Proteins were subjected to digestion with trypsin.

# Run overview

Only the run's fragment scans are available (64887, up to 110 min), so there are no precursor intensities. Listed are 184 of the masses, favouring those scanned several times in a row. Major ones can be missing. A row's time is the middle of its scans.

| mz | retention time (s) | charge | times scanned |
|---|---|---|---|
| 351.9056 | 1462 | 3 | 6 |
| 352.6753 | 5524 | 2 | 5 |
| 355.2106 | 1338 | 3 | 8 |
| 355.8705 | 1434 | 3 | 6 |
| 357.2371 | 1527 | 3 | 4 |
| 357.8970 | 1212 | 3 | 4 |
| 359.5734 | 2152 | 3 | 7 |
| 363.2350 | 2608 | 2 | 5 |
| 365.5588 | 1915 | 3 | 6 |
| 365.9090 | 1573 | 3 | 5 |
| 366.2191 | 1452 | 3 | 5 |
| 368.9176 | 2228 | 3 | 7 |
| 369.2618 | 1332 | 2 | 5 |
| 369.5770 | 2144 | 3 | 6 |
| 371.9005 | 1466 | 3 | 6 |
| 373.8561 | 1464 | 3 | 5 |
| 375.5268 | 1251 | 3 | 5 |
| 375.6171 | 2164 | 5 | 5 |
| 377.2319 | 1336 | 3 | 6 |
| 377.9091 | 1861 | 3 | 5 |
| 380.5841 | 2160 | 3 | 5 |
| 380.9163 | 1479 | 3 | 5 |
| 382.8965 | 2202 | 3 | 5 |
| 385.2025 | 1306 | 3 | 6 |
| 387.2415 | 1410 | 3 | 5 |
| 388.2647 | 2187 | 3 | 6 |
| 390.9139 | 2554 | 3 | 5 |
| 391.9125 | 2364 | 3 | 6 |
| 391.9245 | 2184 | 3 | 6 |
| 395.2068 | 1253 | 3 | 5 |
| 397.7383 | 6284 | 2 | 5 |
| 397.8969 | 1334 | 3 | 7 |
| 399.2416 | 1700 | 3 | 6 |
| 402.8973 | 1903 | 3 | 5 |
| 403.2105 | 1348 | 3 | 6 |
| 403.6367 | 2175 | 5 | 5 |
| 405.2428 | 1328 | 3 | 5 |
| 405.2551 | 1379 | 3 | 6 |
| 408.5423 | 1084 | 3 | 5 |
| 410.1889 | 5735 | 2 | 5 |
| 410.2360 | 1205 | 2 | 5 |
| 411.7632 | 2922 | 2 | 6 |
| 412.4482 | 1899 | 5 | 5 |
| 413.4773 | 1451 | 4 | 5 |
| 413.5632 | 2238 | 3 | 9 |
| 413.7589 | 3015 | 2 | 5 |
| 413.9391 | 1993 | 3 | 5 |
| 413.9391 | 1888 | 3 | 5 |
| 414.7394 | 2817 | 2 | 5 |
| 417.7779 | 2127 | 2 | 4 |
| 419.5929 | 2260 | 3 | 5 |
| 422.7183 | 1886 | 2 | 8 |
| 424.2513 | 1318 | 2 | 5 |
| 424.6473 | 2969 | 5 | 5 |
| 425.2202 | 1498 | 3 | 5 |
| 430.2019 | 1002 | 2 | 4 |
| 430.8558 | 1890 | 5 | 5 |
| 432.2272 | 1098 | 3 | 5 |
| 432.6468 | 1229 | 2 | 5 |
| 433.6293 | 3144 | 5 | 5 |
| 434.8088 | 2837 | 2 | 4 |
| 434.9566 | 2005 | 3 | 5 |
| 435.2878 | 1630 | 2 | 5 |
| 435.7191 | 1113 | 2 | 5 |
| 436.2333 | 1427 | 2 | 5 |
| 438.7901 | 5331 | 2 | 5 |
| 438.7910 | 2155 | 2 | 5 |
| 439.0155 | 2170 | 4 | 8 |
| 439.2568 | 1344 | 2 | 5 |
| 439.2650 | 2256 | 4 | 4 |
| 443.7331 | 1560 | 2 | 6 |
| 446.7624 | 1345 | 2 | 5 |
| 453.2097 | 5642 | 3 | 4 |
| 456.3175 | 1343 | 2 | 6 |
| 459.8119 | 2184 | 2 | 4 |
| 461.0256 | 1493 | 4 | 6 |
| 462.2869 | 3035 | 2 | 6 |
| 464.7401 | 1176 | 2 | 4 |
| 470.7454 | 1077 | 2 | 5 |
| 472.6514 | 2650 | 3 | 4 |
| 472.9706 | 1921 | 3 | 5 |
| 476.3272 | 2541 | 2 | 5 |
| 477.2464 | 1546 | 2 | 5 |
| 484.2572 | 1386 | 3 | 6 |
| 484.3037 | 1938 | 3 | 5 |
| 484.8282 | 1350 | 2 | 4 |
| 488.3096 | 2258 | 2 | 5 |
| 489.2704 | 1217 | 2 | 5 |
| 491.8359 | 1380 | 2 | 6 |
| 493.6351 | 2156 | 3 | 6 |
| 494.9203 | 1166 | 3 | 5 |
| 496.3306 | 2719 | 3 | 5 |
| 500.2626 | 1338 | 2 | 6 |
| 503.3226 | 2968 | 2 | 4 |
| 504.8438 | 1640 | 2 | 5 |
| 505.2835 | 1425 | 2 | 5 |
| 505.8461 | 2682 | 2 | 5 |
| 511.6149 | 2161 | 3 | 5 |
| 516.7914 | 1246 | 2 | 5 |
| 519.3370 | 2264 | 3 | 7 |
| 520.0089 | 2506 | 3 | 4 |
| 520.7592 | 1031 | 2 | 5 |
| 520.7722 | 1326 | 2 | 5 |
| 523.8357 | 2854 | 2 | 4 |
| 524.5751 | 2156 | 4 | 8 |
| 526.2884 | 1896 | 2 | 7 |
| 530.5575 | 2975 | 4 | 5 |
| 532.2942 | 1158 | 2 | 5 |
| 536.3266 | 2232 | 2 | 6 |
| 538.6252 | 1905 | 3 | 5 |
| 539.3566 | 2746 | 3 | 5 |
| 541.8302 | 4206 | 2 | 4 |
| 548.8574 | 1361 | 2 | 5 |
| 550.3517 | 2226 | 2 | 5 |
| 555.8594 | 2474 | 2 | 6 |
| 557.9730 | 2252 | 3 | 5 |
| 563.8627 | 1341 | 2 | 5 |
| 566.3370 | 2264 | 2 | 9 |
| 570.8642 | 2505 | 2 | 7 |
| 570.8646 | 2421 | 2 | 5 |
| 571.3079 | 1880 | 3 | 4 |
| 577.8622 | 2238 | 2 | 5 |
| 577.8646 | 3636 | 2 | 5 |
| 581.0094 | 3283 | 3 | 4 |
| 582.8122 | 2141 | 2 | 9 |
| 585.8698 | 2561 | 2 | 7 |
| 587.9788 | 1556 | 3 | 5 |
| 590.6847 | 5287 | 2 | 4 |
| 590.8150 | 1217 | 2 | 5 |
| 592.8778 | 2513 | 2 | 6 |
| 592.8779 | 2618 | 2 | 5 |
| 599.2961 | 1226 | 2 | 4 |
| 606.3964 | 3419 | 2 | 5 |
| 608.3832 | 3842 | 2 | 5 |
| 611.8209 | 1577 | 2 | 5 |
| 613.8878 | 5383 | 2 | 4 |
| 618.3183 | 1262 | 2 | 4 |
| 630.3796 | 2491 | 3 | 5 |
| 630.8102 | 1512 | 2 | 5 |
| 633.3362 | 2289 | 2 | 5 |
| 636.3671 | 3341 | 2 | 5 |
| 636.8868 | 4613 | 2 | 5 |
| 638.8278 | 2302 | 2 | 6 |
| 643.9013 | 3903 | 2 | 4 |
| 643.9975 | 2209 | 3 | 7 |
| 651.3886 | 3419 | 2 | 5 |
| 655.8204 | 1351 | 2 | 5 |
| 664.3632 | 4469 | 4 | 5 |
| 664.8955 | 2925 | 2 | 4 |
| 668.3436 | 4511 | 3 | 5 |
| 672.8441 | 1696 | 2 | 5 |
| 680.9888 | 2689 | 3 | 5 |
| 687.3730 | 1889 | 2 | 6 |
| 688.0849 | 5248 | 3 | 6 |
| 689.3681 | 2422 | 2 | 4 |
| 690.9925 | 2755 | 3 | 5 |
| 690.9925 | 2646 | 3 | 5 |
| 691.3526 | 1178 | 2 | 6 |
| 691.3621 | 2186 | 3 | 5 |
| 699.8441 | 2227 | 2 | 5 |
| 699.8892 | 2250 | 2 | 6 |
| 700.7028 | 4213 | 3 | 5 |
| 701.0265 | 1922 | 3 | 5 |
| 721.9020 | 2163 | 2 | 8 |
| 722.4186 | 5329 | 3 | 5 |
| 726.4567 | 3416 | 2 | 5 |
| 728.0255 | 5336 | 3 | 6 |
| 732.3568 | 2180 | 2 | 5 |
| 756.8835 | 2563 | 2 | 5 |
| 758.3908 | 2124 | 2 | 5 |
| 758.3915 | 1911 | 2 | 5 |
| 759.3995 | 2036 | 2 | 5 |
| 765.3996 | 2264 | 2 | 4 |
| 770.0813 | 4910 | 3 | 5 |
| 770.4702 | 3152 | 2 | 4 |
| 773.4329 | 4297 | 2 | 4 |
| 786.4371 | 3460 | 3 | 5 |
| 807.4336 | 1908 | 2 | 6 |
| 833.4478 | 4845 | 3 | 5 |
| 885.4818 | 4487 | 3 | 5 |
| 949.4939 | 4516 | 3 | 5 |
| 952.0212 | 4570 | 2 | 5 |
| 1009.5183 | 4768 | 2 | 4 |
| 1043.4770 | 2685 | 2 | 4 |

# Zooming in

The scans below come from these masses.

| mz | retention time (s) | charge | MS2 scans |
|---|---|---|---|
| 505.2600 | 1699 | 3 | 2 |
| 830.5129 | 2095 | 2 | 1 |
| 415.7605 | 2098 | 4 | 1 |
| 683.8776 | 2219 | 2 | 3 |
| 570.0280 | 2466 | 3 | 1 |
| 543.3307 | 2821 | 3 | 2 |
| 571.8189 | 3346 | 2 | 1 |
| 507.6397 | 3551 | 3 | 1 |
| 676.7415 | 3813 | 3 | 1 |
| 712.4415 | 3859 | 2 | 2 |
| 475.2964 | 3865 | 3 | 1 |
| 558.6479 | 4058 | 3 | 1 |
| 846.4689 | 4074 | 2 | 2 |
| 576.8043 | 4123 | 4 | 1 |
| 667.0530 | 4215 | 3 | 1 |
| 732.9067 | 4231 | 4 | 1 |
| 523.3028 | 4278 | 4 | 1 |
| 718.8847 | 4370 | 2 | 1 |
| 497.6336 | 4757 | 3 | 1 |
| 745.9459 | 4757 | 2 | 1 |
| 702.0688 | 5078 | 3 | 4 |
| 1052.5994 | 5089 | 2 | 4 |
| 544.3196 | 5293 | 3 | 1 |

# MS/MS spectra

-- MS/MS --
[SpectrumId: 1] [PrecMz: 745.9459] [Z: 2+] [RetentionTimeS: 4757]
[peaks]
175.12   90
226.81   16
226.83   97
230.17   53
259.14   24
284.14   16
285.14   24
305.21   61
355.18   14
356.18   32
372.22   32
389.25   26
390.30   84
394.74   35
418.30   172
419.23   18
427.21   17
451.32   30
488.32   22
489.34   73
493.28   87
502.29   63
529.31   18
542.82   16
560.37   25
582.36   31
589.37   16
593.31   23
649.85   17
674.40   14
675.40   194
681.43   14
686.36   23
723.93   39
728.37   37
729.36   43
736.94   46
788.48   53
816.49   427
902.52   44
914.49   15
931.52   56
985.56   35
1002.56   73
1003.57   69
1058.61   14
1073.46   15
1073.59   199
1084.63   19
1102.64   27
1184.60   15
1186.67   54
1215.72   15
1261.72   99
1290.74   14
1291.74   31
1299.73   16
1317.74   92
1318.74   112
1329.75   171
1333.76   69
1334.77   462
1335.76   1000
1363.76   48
Matched peaks: 175.12 is y1 +R; 389.25 is y3 +LT; 488.32 is y4 +V; 589.37 is y5 +T; 816.49 is y7 +LN; 931.52 is y8 +D; 1002.56 is y9 +A; 1073.59 is y10 +A; 418.30 is b1 +(+304.21)-L; 489.34 is b2 +A; 560.37 is b3 +A; 675.40 is b4 +D; 788.48 is b5 +L; 902.52 is b6 +N; 1003.57 is b7 +T; 1102.64 is b8 +V; 1215.72 is b9 +L; 259.14 is y2-NH3; 372.22 is y3-NH3; 914.49 is y8-NH3; 985.56 is b7-H2O; 1084.63 is b8-H2O; 390.30 is a1; 736.94 is prec-H2O++; 305.21 is cleaved tag
Interpretation: (+304.21)-LAADLNTVLTR, probability 99%

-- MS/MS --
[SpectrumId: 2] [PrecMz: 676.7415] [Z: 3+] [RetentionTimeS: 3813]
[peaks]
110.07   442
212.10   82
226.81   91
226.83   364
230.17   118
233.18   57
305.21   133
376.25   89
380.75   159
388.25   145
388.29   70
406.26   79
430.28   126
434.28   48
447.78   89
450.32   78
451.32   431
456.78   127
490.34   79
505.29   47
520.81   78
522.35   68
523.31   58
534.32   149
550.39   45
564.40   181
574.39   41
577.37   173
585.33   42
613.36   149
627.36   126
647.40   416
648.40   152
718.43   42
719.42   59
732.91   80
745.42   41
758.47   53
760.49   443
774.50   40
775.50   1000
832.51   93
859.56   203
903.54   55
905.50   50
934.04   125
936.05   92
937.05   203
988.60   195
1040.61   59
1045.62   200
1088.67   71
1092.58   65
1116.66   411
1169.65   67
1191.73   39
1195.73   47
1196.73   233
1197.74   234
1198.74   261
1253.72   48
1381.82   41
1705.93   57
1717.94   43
Matched peaks: 451.32 is y1 +K(+304.21); 564.40 is y2 +L; 775.50 is y4 +PN; 388.25 is y4++; 456.78 is y5++ +H; 1040.61 is y7 +GA; 520.81 is y7++; 1169.65 is y8 +E; 585.33 is y8++; 1381.82 is y10 +LV; 406.26 is b1 +(+304.21)-T; 534.32 is b2 +Q; 647.40 is b3 +L; 760.49 is b4 +L; 859.56 is b5 +V; 988.60 is b6 +E; 1045.62 is b7 +G; 1116.66 is b8 +A; 1253.72 is b9 +H; 627.36 is b9++; 732.91 is b11++ +PN; 758.47 is y4-NH3; 1088.67 is a8; 212.10 is internal PN; 110.07 is imm H; 305.21 is cleaved tag
Interpretation: (+304.21)-TQLLVEGAHPNLK(+304.21), probability 99%

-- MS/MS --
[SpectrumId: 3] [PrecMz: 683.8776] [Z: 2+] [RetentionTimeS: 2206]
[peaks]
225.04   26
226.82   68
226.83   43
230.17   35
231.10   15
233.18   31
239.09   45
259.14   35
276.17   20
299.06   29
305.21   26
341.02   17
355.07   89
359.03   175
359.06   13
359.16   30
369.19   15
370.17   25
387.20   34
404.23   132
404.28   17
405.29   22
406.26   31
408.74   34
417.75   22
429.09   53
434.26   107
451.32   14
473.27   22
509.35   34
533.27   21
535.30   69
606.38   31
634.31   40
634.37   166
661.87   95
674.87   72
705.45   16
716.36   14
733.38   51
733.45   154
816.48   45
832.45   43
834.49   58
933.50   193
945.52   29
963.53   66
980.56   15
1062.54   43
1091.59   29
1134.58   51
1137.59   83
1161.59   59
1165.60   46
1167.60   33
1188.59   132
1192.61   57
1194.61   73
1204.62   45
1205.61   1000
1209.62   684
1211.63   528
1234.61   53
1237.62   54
Matched peaks: 276.17 is y2 +TR; 404.23 is y3 +Q; 533.27 is y4 +E; 634.31 is y5 +T; 733.38 is y6 +V; 832.45 is y7 +V; 933.50 is y8 +T; 434.26 is b1 +(+304.21)-E; 535.30 is b2 +T; 634.37 is b3 +V; 733.45 is b4 +V; 834.49 is b5 +T; 963.53 is b6 +E; 1091.59 is b7 +Q; 259.14 is y2-NH3; 387.20 is y3-NH3; 716.36 is y6-NH3; 816.48 is b5-H2O; 945.52 is b6-H2O; 406.26 is a1; 606.38 is a3; 705.45 is a4; 674.87 is prec-H2O++; 359.16 is internal TEQ; 305.21 is cleaved tag
Interpretation: (+304.21)-ETVVTEQTR, probability 99%

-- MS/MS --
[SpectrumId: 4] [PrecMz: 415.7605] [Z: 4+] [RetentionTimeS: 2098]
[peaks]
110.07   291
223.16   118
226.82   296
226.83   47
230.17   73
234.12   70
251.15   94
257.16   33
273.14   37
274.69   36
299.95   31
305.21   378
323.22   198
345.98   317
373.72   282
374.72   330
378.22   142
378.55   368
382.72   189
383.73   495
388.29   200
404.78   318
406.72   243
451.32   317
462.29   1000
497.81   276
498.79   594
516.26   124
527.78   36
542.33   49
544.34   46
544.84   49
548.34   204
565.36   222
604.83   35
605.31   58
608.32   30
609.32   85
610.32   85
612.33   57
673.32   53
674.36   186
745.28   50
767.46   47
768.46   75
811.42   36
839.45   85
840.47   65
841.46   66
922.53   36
Matched peaks: 451.32 is y1 +K(+304.21); 565.36 is y2 +N; 404.78 is b2++ +(+304.21)-AK(+304.21); 462.29 is b3++ +D; 497.81 is b4++ +A; 548.34 is b5++ +T; 305.21 is cleaved tag
Interpretation: (+304.21)-AK(+304.21)DATNK(+304.21), probability 98%

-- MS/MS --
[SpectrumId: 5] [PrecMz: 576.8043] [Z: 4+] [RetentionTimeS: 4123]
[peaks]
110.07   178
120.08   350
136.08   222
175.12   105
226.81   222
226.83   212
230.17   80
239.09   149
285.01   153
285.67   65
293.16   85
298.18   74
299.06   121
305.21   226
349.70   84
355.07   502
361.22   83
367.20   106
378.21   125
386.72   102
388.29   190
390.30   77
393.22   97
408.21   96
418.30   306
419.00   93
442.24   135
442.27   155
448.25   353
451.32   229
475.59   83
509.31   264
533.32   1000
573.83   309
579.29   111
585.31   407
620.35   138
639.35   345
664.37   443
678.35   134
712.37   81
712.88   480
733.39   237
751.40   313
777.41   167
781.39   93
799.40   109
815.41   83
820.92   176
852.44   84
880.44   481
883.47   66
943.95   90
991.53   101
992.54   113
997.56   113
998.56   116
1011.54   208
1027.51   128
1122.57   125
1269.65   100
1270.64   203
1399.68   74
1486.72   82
Matched peaks: 175.12 is y1 +R; 361.22 is y3 +VS; 448.25 is y4 +S; 585.31 is y5 +H; 293.16 is y5++; 509.31 is y6++ +K(+304.21); 573.83 is y7++ +E; 639.35 is y8++ +M; 712.88 is y9++ +F; 475.59 is y9+++; 777.41 is y10++ +E; 820.92 is y11++ +S; 943.95 is y13++ +DM; 418.30 is b1 +(+304.21)-I; 533.32 is b2 +D; 664.37 is b3 +M; 751.40 is b4 +S; 880.44 is b5 +E; 1027.51 is b6 +F; 733.39 is b4-H2O; 390.30 is a1; 852.44 is a5; 110.07 is imm H; 120.08 is imm F; 305.21 is cleaved tag
Interpretation: (+304.21)-IDMSEFMEK(+304.21)HSVSR, probability 99%
Another precursor seems to contribute: (+304.21)-HQQGQPLSLPVHVADAFR [z=4] - 393.22 is y3; 579.29 is y5; 678.35 is y6; 815.41 is y7; 883.47 is b5; 1011.54 is y9

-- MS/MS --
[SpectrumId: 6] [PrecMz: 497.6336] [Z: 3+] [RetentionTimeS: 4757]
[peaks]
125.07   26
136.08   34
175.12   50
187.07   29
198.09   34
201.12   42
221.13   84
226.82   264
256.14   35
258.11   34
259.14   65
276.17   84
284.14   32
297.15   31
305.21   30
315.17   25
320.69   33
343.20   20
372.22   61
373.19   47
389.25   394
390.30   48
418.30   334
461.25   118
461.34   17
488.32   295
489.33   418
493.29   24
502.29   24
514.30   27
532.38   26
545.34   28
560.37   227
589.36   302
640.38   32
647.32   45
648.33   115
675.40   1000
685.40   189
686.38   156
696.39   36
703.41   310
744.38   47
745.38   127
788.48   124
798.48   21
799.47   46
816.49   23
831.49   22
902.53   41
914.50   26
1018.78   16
Same neutral mass as scan 1, at another charge and at about the same time. The peaks in common include scan 1's b4, b5, b6, y1, y3, y4, y5 and y7.
Matched peaks: 175.12 is y1 +R; 276.17 is y2 +T; 389.25 is y3 +L; 488.32 is y4 +V; 589.36 is y5 +T; 703.41 is y6 +N; 816.49 is y7 +L; 418.30 is b1 +(+304.21)-L; 489.33 is b2 +A; 560.37 is b3 +A; 675.40 is b4 +D; 788.48 is b5 +L; 902.53 is b6 +N; 259.14 is y2-NH3; 372.22 is y3-NH3; 685.40 is y6-H2O; 686.38 is y6-NH3; 343.20 is y6-H2O++; 798.48 is y7-H2O; 799.47 is y7-NH3; 914.50 is y8-NH3; 390.30 is a1; 461.34 is a2; 532.38 is a3; 187.07 is internal AD; 201.12 is internal TV; 258.11 is internal AAD; 297.15 is internal NTV-H2O; 315.17 is internal NTV; 305.21 is cleaved tag
Interpretation: (+304.21)-LAADLNTVLTR, probability 99%

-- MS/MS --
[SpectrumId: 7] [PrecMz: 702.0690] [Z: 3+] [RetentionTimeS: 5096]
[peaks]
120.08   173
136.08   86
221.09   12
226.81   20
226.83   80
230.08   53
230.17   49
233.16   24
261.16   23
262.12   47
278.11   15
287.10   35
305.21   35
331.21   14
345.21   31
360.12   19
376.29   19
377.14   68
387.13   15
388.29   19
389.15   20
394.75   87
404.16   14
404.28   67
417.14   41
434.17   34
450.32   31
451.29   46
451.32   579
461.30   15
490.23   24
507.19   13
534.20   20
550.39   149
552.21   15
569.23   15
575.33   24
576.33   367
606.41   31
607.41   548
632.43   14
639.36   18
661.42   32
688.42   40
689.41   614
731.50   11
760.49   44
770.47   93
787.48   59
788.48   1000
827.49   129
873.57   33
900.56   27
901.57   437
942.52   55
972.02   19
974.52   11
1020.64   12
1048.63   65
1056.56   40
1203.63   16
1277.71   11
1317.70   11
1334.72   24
Matched peaks: 451.32 is y1 +K(+304.21); 550.39 is y2 +V; 607.41 is y3 +G; 770.47 is y4 +Y; 827.49 is y5 +G; 942.52 is y6 +D; 1056.56 is y7 +N; 1203.63 is y8 +F; 404.28 is b1 +(+304.21)-V; 461.30 is b2 +G; 576.33 is b3 +D; 689.41 is b4 +I; 788.48 is b5 +V; 901.57 is b6 +I; 1048.63 is b7 +F; 1277.71 is b9 +ND; 1334.72 is b10 +G; 1317.70 is b10-NH3; 376.29 is a1; 661.42 is a4; 760.49 is a5; 873.57 is a6; 1020.64 is a7; 221.09 is internal GY; 230.08 is internal ND; 233.16 is internal IF-CO; 261.16 is internal IF; 262.12 is internal FN; 278.11 is internal GYG; 287.10 is internal NDG; 377.14 is internal FND; 434.17 is internal FNDG; 490.23 is internal IFND; 120.08 is imm F; 136.08 is imm Y; 305.21 is cleaved tag
Interpretation: (+304.21)-VGDIVIFNDGYGVK(+304.21), probability 99%

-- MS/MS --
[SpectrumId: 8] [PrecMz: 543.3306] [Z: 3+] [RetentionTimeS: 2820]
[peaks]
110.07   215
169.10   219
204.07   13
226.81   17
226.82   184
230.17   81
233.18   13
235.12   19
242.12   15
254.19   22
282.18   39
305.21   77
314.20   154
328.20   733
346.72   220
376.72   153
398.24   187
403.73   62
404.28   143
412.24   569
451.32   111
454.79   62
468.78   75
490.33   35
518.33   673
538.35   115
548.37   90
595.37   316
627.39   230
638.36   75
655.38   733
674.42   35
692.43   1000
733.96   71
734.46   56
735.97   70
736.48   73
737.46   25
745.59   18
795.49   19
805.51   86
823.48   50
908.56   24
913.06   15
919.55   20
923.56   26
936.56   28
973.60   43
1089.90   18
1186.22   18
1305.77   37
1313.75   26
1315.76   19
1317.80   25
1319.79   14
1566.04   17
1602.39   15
Matched peaks: 451.32 is y1 +K(+304.21); 538.35 is y2 +S; 595.37 is y3 +G; 692.43 is y4 +P; 346.72 is y4++; 805.51 is y5 +L; 973.60 is y7 +PA; 404.28 is b1 +(+304.21)-V; 518.33 is b2 +N; 655.38 is b3 +H; 328.20 is b3++; 376.72 is b4++ +P; 823.48 is b5 +A; 412.24 is b5++; 936.56 is b6 +L; 468.78 is b6++; 674.42 is y4-H2O; 638.36 is b3-NH3; 403.73 is b5-NH3++; 490.33 is a2; 627.39 is a3; 908.56 is a6; 169.10 is internal PA; 235.12 is internal HP; 242.12 is internal PGS; 282.18 is internal PAL; 110.07 is imm H; 305.21 is cleaved tag
Interpretation: (+304.21)-VNHPALPGSK(+304.21), probability 99%

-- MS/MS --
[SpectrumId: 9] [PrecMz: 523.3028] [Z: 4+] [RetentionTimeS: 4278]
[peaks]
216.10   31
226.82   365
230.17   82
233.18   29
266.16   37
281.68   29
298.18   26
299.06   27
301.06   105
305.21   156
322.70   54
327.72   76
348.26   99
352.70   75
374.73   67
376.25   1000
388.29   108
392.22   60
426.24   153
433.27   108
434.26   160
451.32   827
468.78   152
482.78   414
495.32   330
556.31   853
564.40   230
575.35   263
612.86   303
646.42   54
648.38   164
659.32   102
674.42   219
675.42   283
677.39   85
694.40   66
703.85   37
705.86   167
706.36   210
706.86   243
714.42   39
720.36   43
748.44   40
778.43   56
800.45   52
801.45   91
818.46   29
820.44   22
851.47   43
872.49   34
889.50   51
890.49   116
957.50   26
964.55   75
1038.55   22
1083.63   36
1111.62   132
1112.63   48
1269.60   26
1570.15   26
Matched peaks: 451.32 is y1 +K(+304.21); 694.40 is y3 +NE; 352.70 is b3++ +(+304.21)-RNE; 851.47 is b4 +F; 426.24 is b4++; 964.55 is b5 +I; 482.78 is b5++; 1111.62 is b6 +F; 556.31 is b6++; 612.86 is b7++ +I; 648.38 is b8++ +A; 820.44 is b11++ +TNE; 281.68 is y2-H2O++; 778.43 is y4-NH3; 216.10 is internal TN; 305.21 is cleaved tag
Interpretation: (+304.21)-RNEFIFIATNEK(+304.21), probability 99%

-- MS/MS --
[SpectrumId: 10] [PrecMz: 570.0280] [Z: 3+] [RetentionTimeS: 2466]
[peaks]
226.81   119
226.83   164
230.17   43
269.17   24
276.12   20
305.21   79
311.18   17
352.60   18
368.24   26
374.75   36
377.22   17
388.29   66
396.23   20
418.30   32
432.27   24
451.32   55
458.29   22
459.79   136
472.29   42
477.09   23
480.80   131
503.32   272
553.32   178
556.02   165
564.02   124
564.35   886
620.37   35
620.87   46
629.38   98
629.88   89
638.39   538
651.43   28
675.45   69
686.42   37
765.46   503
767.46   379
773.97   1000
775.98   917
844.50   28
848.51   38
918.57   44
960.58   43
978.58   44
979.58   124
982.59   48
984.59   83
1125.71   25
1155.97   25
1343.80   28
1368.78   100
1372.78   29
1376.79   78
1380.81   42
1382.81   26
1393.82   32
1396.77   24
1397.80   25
Matched peaks: 451.32 is y1 +K(+304.21); 651.43 is y3 +LS; 374.75 is y4++ +P; 503.32 is y6++ +TR; 418.30 is b1 +(+304.21)-I; 960.58 is b5; 480.80 is b5++; 629.38 is b8++ +PLS; 686.42 is b3-NH3; 472.29 is b5-NH3++; 620.37 is b8-H2O++; 620.87 is b8-NH3++; 675.45 is a3; 564.02 is prec-H2O+++; 564.35 is prec-NH3+++; 305.21 is cleaved tag
Interpretation: (+304.21)-IRETRPLSK(+304.21), probability 95%

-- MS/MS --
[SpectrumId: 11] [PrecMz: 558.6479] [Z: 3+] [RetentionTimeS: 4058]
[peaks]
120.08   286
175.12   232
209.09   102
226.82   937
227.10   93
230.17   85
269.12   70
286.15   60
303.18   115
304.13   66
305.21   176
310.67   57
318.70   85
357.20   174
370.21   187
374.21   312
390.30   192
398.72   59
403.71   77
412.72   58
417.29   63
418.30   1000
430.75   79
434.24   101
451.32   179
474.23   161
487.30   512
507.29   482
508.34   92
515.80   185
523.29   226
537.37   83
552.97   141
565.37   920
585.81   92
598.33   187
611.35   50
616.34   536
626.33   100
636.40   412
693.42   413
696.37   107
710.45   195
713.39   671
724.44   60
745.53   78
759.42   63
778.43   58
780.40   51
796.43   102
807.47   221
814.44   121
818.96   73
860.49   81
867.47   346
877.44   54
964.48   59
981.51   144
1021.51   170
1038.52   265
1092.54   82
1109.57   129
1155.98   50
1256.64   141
Matched peaks: 175.12 is y1 +R; 303.18 is y2 +Q; 374.21 is y3 +A; 487.30 is y4 +L; 616.34 is y5 +E; 713.39 is y6 +P; 357.20 is y6++; 796.43 is y7 +T(-18.01); 398.72 is y7++; 867.47 is y8 +A; 434.24 is y8++; 981.51 is y9 +N; 1038.52 is y10 +G; 1109.57 is y11 +A; 1256.64 is y12 +F; 418.30 is b1 +(+304.21)-L; 565.37 is b2 +F; 636.40 is b3 +A; 693.42 is b4 +G; 807.47 is b5 +N; 286.15 is y2-NH3; 598.33 is y5-H2O; 696.37 is y6-NH3; 964.48 is y9-NH3; 1021.51 is y10-NH3; 1092.54 is y11-NH3; 860.49 is b6-H2O; 390.30 is a1; 537.37 is a2; 552.97 is prec-NH3+++; 209.09 is internal PE-H2O; 227.10 is internal PE; 269.12 is internal NAT(-18.01); 120.08 is imm F; 305.21 is cleaved tag
Interpretation: (+304.21)-LFAGNAT(-18.01)PELAQR, probability 25%

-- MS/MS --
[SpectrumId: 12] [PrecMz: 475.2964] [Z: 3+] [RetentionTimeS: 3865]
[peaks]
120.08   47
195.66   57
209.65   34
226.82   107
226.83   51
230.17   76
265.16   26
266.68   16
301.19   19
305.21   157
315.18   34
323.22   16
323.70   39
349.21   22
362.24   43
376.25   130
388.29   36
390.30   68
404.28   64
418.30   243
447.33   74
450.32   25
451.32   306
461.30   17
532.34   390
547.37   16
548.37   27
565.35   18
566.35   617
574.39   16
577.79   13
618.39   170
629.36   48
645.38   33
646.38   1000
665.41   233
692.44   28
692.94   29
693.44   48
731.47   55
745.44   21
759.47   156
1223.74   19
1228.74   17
Matched peaks: 451.32 is y1 +K(+304.21); 566.35 is y2 +D; 665.41 is y3 +V; 418.30 is b1 +(+304.21)-L; 532.34 is b2 +N; 646.38 is b3 +N; 759.47 is b4 +L; 629.36 is b3-NH3; 390.30 is a1; 618.39 is a3; 731.47 is a4; 305.21 is cleaved tag
Interpretation: (+304.21)-LNNLVDK(+304.21), probability 99%

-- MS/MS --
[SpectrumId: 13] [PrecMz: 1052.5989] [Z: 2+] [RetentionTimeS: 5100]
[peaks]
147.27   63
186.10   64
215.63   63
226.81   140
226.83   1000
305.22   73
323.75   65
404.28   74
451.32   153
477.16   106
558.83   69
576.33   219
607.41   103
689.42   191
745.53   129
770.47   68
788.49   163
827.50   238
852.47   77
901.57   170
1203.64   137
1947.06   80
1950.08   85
The same neutral mass as scan 7, at another charge and at about the same time. The peaks in common include that scan's b4, b5, b6, y1, y3, y4, y5 and y8.
Matched peaks: 451.32 is y1 +K(+304.21); 607.41 is y3 +GV; 770.47 is y4 +Y; 827.50 is y5 +G; 1203.64 is y8 +FND; 404.28 is b1 +(+304.21)-V; 576.33 is b3 +GD; 689.42 is b4 +I; 788.49 is b5 +V; 901.57 is b6 +I; 305.22 is cleaved tag
Interpretation: (+304.21)-VGDIVIFNDGYGVK(+304.21), probability 99%

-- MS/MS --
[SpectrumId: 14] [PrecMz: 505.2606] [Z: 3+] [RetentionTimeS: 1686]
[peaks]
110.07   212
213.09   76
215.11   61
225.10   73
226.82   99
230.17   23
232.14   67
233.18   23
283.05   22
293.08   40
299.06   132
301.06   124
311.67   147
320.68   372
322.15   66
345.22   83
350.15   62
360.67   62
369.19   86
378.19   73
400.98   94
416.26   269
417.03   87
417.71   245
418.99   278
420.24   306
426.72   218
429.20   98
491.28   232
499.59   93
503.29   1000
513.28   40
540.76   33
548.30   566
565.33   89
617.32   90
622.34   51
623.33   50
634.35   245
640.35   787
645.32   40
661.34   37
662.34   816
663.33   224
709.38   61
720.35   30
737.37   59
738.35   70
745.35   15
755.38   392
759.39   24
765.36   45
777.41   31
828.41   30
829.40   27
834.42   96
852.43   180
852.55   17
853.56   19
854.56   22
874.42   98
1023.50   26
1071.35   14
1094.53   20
Matched peaks: 232.14 is y2 +GR; 345.22 is y3 +I; 416.26 is y4 +A; 503.29 is y5 +S; 640.35 is y6 +H; 320.68 is y6++; 755.38 is y7 +N(+0.98); 378.19 is y7++; 852.43 is y8 +P; 426.72 is y8++; 1023.50 is y10 +GN; 1094.53 is y11 +A; 420.24 is b1 +(+304.21)-D; 491.28 is b2 +A; 548.30 is b3 +G; 662.34 is b4 +N; 759.39 is b5 +P; 874.42 is b6 +N(+0.98); 215.11 is y2-NH3; 622.34 is y6-H2O; 623.33 is y6-NH3; 311.67 is y6-H2O++; 737.37 is y7-H2O; 738.35 is y7-NH3; 369.19 is y7-H2O++; 834.42 is y8-H2O; 417.71 is y8-H2O++; 645.32 is b4-NH3; 540.76 is b8-H2O++; 634.35 is a4; 499.59 is prec-NH3+++; 213.09 is internal PN(+0.98); 225.10 is internal HS; 350.15 is internal PN(+0.98)H; 110.07 is imm H
Interpretation: (+304.21)-DAGNPN(+0.98)HSAIGR, probability 99%

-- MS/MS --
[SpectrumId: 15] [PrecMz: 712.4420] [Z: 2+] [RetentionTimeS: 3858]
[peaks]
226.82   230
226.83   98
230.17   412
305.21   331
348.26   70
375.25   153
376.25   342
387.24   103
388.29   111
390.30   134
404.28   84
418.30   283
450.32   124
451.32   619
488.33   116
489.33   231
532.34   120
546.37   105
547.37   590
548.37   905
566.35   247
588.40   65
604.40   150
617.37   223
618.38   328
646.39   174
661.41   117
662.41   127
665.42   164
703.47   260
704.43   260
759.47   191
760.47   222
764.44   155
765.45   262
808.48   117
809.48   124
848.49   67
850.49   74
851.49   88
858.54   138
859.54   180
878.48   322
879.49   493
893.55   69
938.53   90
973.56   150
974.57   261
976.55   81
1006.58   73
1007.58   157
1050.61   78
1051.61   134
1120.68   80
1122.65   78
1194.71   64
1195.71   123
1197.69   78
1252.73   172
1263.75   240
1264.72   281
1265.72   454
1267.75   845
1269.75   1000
Same neutral mass as scan 12, at another charge and at about the same time. Shared peaks include that scan's b1, b2, b3, b4, y1, y2 and y3.
Matched peaks: 451.32 is y1 +K(+304.21); 566.35 is y2 +D; 665.42 is y3 +V; 1006.58 is y6 +NNL; 418.30 is b1 +(+304.21)-L; 532.34 is b2 +N; 646.39 is b3 +N; 759.47 is b4 +L; 858.54 is b5 +V; 973.56 is b6 +D; 390.30 is a1; 305.21 is cleaved tag
Interpretation: (+304.21)-LNNLVDK(+304.21), probability 99%

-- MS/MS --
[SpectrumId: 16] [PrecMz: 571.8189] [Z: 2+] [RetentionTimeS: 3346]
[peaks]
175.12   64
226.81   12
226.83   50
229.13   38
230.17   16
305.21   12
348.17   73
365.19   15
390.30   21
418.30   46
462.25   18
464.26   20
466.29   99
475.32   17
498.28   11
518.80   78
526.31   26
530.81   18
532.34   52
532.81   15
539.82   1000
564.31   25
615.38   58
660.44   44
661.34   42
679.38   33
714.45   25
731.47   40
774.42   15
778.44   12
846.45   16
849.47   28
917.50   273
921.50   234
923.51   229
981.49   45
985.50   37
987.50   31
Matched peaks: 175.12 is y1 +R; 365.19 is y2 +W(+3.99); 464.26 is y3 +V; 418.30 is b1 +(+304.21)-L; 475.32 is b2 +G; 532.34 is b3 +G; 679.38 is b4 +M(+15.99); 778.44 is b5 +V; 348.17 is y2-NH3; 661.34 is y6-CH4SO; 615.38 is b4-CH4SO; 714.45 is b5-CH4SO; 390.30 is a1; 539.82 is prec-CH4SO++; 305.21 is cleaved tag
Interpretation: (+304.21)-LGGM(+15.99)VW(+3.99)R, probability 40%

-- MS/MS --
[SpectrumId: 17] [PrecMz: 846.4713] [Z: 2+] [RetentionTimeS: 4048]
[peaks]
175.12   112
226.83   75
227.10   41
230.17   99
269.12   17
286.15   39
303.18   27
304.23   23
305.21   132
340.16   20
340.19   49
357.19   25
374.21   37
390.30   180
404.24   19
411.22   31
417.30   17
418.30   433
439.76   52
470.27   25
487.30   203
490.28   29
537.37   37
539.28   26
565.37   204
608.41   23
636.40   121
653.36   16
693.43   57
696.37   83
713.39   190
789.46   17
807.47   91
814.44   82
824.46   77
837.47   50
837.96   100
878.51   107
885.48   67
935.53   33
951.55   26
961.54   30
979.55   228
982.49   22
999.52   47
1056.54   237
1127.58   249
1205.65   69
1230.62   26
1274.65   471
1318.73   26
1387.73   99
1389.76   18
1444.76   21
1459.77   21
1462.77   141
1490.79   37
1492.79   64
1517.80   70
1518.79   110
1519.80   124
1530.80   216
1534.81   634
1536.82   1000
Matched peaks: 175.12 is y1 +R; 303.18 is y2 +Q; 374.21 is y3 +A; 487.30 is y4 +L; 713.39 is y6 +PE; 814.44 is y7 +T; 885.48 is y8 +A; 999.52 is y9 +N; 1056.54 is y10 +G; 1127.58 is y11 +A; 1274.65 is y12 +F; 418.30 is b1 +(+304.21)-L; 565.37 is b2 +F; 636.40 is b3 +A; 693.43 is b4 +G; 807.47 is b5 +N; 878.51 is b6 +A; 979.55 is b7 +T; 1205.65 is b9 +PE; 1318.73 is b10 +L; 1389.76 is b11 +A; 286.15 is y2-NH3; 357.19 is y3-NH3; 470.27 is y4-NH3; 696.37 is y6-NH3; 982.49 is y9-NH3; 789.46 is b5-H2O; 961.54 is b7-H2O; 390.30 is a1; 537.37 is a2; 608.41 is a3; 951.55 is a7; 837.47 is prec-H2O++; 837.96 is prec-NH3++; 227.10 is internal PE; 340.19 is internal PEL; 411.22 is internal PELA; 539.28 is internal PELAQ; 305.21 is cleaved tag
Interpretation: (+304.21)-LFAGNATPELAQR, probability 99%

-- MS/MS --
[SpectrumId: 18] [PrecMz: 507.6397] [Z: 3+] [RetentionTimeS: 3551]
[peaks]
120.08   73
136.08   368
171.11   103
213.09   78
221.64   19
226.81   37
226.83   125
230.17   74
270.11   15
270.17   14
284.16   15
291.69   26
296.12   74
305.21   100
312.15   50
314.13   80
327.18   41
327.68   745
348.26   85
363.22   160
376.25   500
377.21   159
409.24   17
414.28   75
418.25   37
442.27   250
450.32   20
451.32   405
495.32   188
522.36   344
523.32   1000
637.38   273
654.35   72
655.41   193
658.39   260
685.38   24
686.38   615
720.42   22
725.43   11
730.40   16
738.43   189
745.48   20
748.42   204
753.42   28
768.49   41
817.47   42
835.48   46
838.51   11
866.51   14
Matched peaks: 451.32 is y1 +K(+304.21); 655.41 is y3 +FG; 768.49 is y4 +I; 442.27 is b1 +(+304.21)-H; 221.64 is b1++; 270.17 is b2++ +P; 654.35 is b3 +D; 327.68 is b3++; 753.42 is b4 +V; 377.21 is b4++; 866.51 is b5 +I; 414.28 is a1; 725.43 is a4; 838.51 is a5; 312.15 is internal PDV; 120.08 is imm F; 305.21 is cleaved tag
Interpretation: (+304.21)-HPDVIFGK(+304.21), probability 85% / (+304.21)-HPDVVFAK(+304.21), probability 10%
Another precursor seems to contribute: (+304.21)-AFYPTDAK(+304.21) [z=3] - 522.36 is y2; 523.32 is b2; 637.38 is y3; 686.38 is b3; 738.43 is y4; 835.48 is y5

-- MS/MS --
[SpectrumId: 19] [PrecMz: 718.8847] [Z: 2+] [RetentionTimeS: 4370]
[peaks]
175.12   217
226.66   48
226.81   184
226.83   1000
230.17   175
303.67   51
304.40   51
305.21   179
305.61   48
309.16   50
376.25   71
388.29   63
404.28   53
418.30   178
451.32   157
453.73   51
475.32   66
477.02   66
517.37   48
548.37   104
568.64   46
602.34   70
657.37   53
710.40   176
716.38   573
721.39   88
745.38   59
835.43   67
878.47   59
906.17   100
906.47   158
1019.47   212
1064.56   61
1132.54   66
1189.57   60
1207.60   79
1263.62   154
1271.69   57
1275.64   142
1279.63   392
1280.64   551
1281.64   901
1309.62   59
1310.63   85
Matched peaks: 175.12 is y1 +R; 602.34 is y5; 716.38 is y6 +N; 1019.47 is y9 +GMD; 418.30 is b1 +(+304.21)-I; 475.32 is b2 +G; 721.39 is b4 +MD; 835.43 is b5 +N; 906.47 is b6 +A; 878.47 is a6; 305.21 is cleaved tag
Interpretation: (+304.21)-IGMDNAWLGR, probability 99%

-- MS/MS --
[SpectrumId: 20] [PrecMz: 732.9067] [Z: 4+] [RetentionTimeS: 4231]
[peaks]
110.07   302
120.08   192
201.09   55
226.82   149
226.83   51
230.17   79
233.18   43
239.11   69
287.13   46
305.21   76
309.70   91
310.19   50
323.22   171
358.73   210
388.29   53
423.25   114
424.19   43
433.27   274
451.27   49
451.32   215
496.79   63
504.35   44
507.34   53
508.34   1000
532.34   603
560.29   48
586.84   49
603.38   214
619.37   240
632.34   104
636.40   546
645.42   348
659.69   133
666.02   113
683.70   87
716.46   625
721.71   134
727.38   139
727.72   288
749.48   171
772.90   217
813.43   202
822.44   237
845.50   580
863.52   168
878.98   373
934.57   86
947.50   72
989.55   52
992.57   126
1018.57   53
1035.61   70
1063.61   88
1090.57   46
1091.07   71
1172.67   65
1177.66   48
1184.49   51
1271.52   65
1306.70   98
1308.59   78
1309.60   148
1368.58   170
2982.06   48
Matched peaks: 451.32 is y1 +K(+304.21); 508.34 is y2 +G; 636.40 is y3 +Q; 749.48 is y4 +L; 863.52 is y5 +N; 934.57 is y6 +A; 1035.61 is y7 +T; 1172.67 is y8 +H; 586.84 is y8++; 433.27 is b1 +(+304.21)-Q; 532.34 is b2 +V; 645.42 is b3 +I; 716.46 is b4 +A; 845.50 is b5 +E; 992.57 is b6 +F; 1063.61 is b7 +A; 1177.66 is b8 +N; 1306.70 is b9 +E; 772.90 is b11++ +HT; 822.44 is b12++ +V; 878.98 is b13++ +I; 947.50 is b14++ +H; 1090.57 is b17++ +TAN; 727.38 is b17+++; 619.37 is y3-NH3; 310.19 is y3-NH3++; 813.43 is b12-H2O++; 504.35 is a2; 201.09 is internal AE; 239.11 is internal HT; 287.13 is internal TAN; 424.19 is internal HTAN; 451.27 is internal HTVI; 110.07 is imm H; 120.08 is imm F; 305.21 is cleaved tag; 727.72 is b17+++ isotope; 1091.07 is b17++ isotope
Interpretation: (+304.21)-QVIAEFANEHTVIHTANLQGK(+304.21), probability 99%
Another precursor seems to contribute: (+304.21)-NLALLPSGSDSYDTFHR [z=3] - 560.29 is y4; 603.38 is b3; 1184.49 is y10; 1271.52 is y11; 1368.58 is y12

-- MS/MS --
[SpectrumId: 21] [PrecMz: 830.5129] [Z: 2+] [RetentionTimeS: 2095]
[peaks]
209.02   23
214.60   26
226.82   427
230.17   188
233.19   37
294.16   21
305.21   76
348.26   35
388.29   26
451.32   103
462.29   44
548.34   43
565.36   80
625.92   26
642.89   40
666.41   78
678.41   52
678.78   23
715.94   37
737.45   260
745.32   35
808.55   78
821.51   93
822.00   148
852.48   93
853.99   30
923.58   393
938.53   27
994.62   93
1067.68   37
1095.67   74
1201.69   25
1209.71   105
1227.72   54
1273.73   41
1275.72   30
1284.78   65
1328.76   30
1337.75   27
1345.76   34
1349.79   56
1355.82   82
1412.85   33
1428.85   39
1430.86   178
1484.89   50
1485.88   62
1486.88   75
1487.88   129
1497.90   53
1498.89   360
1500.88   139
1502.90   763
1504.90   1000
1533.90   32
The same neutral mass as scan 4, in a different charge state and at about the same time. Recurring here: that scan's b5++, y1 and y2.
Matched peaks: 451.32 is y1 +K(+304.21); 565.36 is y2 +N; 666.41 is y3 +T; 737.45 is y4 +A; 852.48 is y5 +D; 1284.78 is y6 +K(+304.21); 642.89 is y6++; 808.55 is b2 +(+304.21)-AK(+304.21); 923.58 is b3 +D; 994.62 is b4 +A; 1095.67 is b5 +T; 548.34 is b5++; 1209.71 is b6 +N; 348.26 is a1; 821.51 is prec-H2O++; 822.00 is prec-NH3++; 305.21 is cleaved tag
Interpretation: (+304.21)-AK(+304.21)DATNK(+304.21), probability 99%

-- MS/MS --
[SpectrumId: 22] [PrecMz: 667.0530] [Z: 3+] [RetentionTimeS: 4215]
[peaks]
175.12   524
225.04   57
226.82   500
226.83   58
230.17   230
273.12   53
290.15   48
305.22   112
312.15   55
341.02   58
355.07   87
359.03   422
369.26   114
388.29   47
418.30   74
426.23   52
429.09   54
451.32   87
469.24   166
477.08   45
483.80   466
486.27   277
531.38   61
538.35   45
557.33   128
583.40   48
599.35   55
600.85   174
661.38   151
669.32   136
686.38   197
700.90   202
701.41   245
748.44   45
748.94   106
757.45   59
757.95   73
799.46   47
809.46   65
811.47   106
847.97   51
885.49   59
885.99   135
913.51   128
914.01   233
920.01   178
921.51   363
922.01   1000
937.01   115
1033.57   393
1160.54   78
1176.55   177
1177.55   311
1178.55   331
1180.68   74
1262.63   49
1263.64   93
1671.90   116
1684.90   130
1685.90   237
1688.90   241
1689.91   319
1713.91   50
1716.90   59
Matched peaks: 175.12 is y1 +R; 290.15 is y2 +D; 486.27 is y4 +PV; 599.35 is y5 +L; 686.38 is y6 +S; 799.46 is y7 +I; 1033.57 is y9 +FS; 1262.63 is y11 +ND; 369.26 is b1++ +(+304.21)-K(+304.21); 483.80 is b3++ +ND; 557.33 is b4++ +F; 600.85 is b5++ +S; 700.90 is b7++ +IS; 757.45 is b8++ +L; 273.12 is y2-NH3; 469.24 is y4-NH3; 748.44 is b8-H2O++; 661.38 is prec-NH3+++; 312.15 is internal PVD; 305.22 is cleaved tag; 701.41 is b7++ isotope; 757.95 is b8++ isotope
Interpretation: (+304.21)-K(+304.21)NDFSISLPVDR, probability 99%

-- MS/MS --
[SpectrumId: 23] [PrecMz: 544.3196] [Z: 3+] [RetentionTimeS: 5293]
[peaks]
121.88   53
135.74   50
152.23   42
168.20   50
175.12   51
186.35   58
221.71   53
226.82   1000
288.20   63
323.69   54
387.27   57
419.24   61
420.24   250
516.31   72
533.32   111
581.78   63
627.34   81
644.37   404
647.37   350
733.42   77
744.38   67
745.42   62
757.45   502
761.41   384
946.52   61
Matched peaks: 175.12 is y1 +R; 288.20 is y2 +I; 387.27 is y3 +V; 516.31 is y4 +E; 644.37 is y5 +Q; 757.45 is y6 +L; 420.24 is b1 +(+304.21)-D; 533.32 is b2 +I; 647.37 is b3 +N; 761.41 is b4 +N; 627.34 is y5-NH3; 744.38 is b4-NH3; 733.42 is a4
Interpretation: (+304.21)-DINNLLQEVIR, probability 99%

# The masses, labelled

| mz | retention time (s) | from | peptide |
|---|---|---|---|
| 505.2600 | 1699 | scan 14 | (+304.21)-DAGNPN(+0.98)HSAIGR |
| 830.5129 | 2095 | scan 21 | (+304.21)-AK(+304.21)DATNK(+304.21) |
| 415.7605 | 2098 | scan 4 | (+304.21)-AK(+304.21)DATNK(+304.21) |
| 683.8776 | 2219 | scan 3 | (+304.21)-ETVVTEQTR |
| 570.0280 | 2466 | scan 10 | (+304.21)-IRETRPLSK(+304.21) |
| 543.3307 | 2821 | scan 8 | (+304.21)-VNHPALPGSK(+304.21) |
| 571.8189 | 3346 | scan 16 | (+304.21)-LGGM(+15.99)VW(+3.99)R (only a guess) |
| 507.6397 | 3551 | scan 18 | (+304.21)-HPDVIFGK(+304.21) |
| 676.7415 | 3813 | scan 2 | (+304.21)-TQLLVEGAHPNLK(+304.21) |
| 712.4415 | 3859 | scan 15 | (+304.21)-LNNLVDK(+304.21) |
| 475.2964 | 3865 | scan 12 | (+304.21)-LNNLVDK(+304.21) |
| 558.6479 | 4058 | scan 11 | (+304.21)-LFAGNAT(-18.01)PELAQR (only a guess) |
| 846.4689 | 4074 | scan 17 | (+304.21)-LFAGNATPELAQR |
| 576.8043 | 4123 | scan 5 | (+304.21)-IDMSEFMEK(+304.21)HSVSR |
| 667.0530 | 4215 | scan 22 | (+304.21)-K(+304.21)NDFSISLPVDR |
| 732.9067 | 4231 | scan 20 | (+304.21)-QVIAEFANEHTVIHTANLQGK(+304.21) |
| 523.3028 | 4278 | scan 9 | (+304.21)-RNEFIFIATNEK(+304.21) |
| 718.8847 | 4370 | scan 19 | (+304.21)-IGMDNAWLGR |
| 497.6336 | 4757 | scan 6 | (+304.21)-LAADLNTVLTR |
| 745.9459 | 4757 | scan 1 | (+304.21)-LAADLNTVLTR |
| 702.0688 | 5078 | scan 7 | (+304.21)-VGDIVIFNDGYGVK(+304.21) |
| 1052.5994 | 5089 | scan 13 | (+304.21)-VGDIVIFNDGYGVK(+304.21) |
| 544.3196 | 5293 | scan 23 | (+304.21)-DINNLLQEVIR |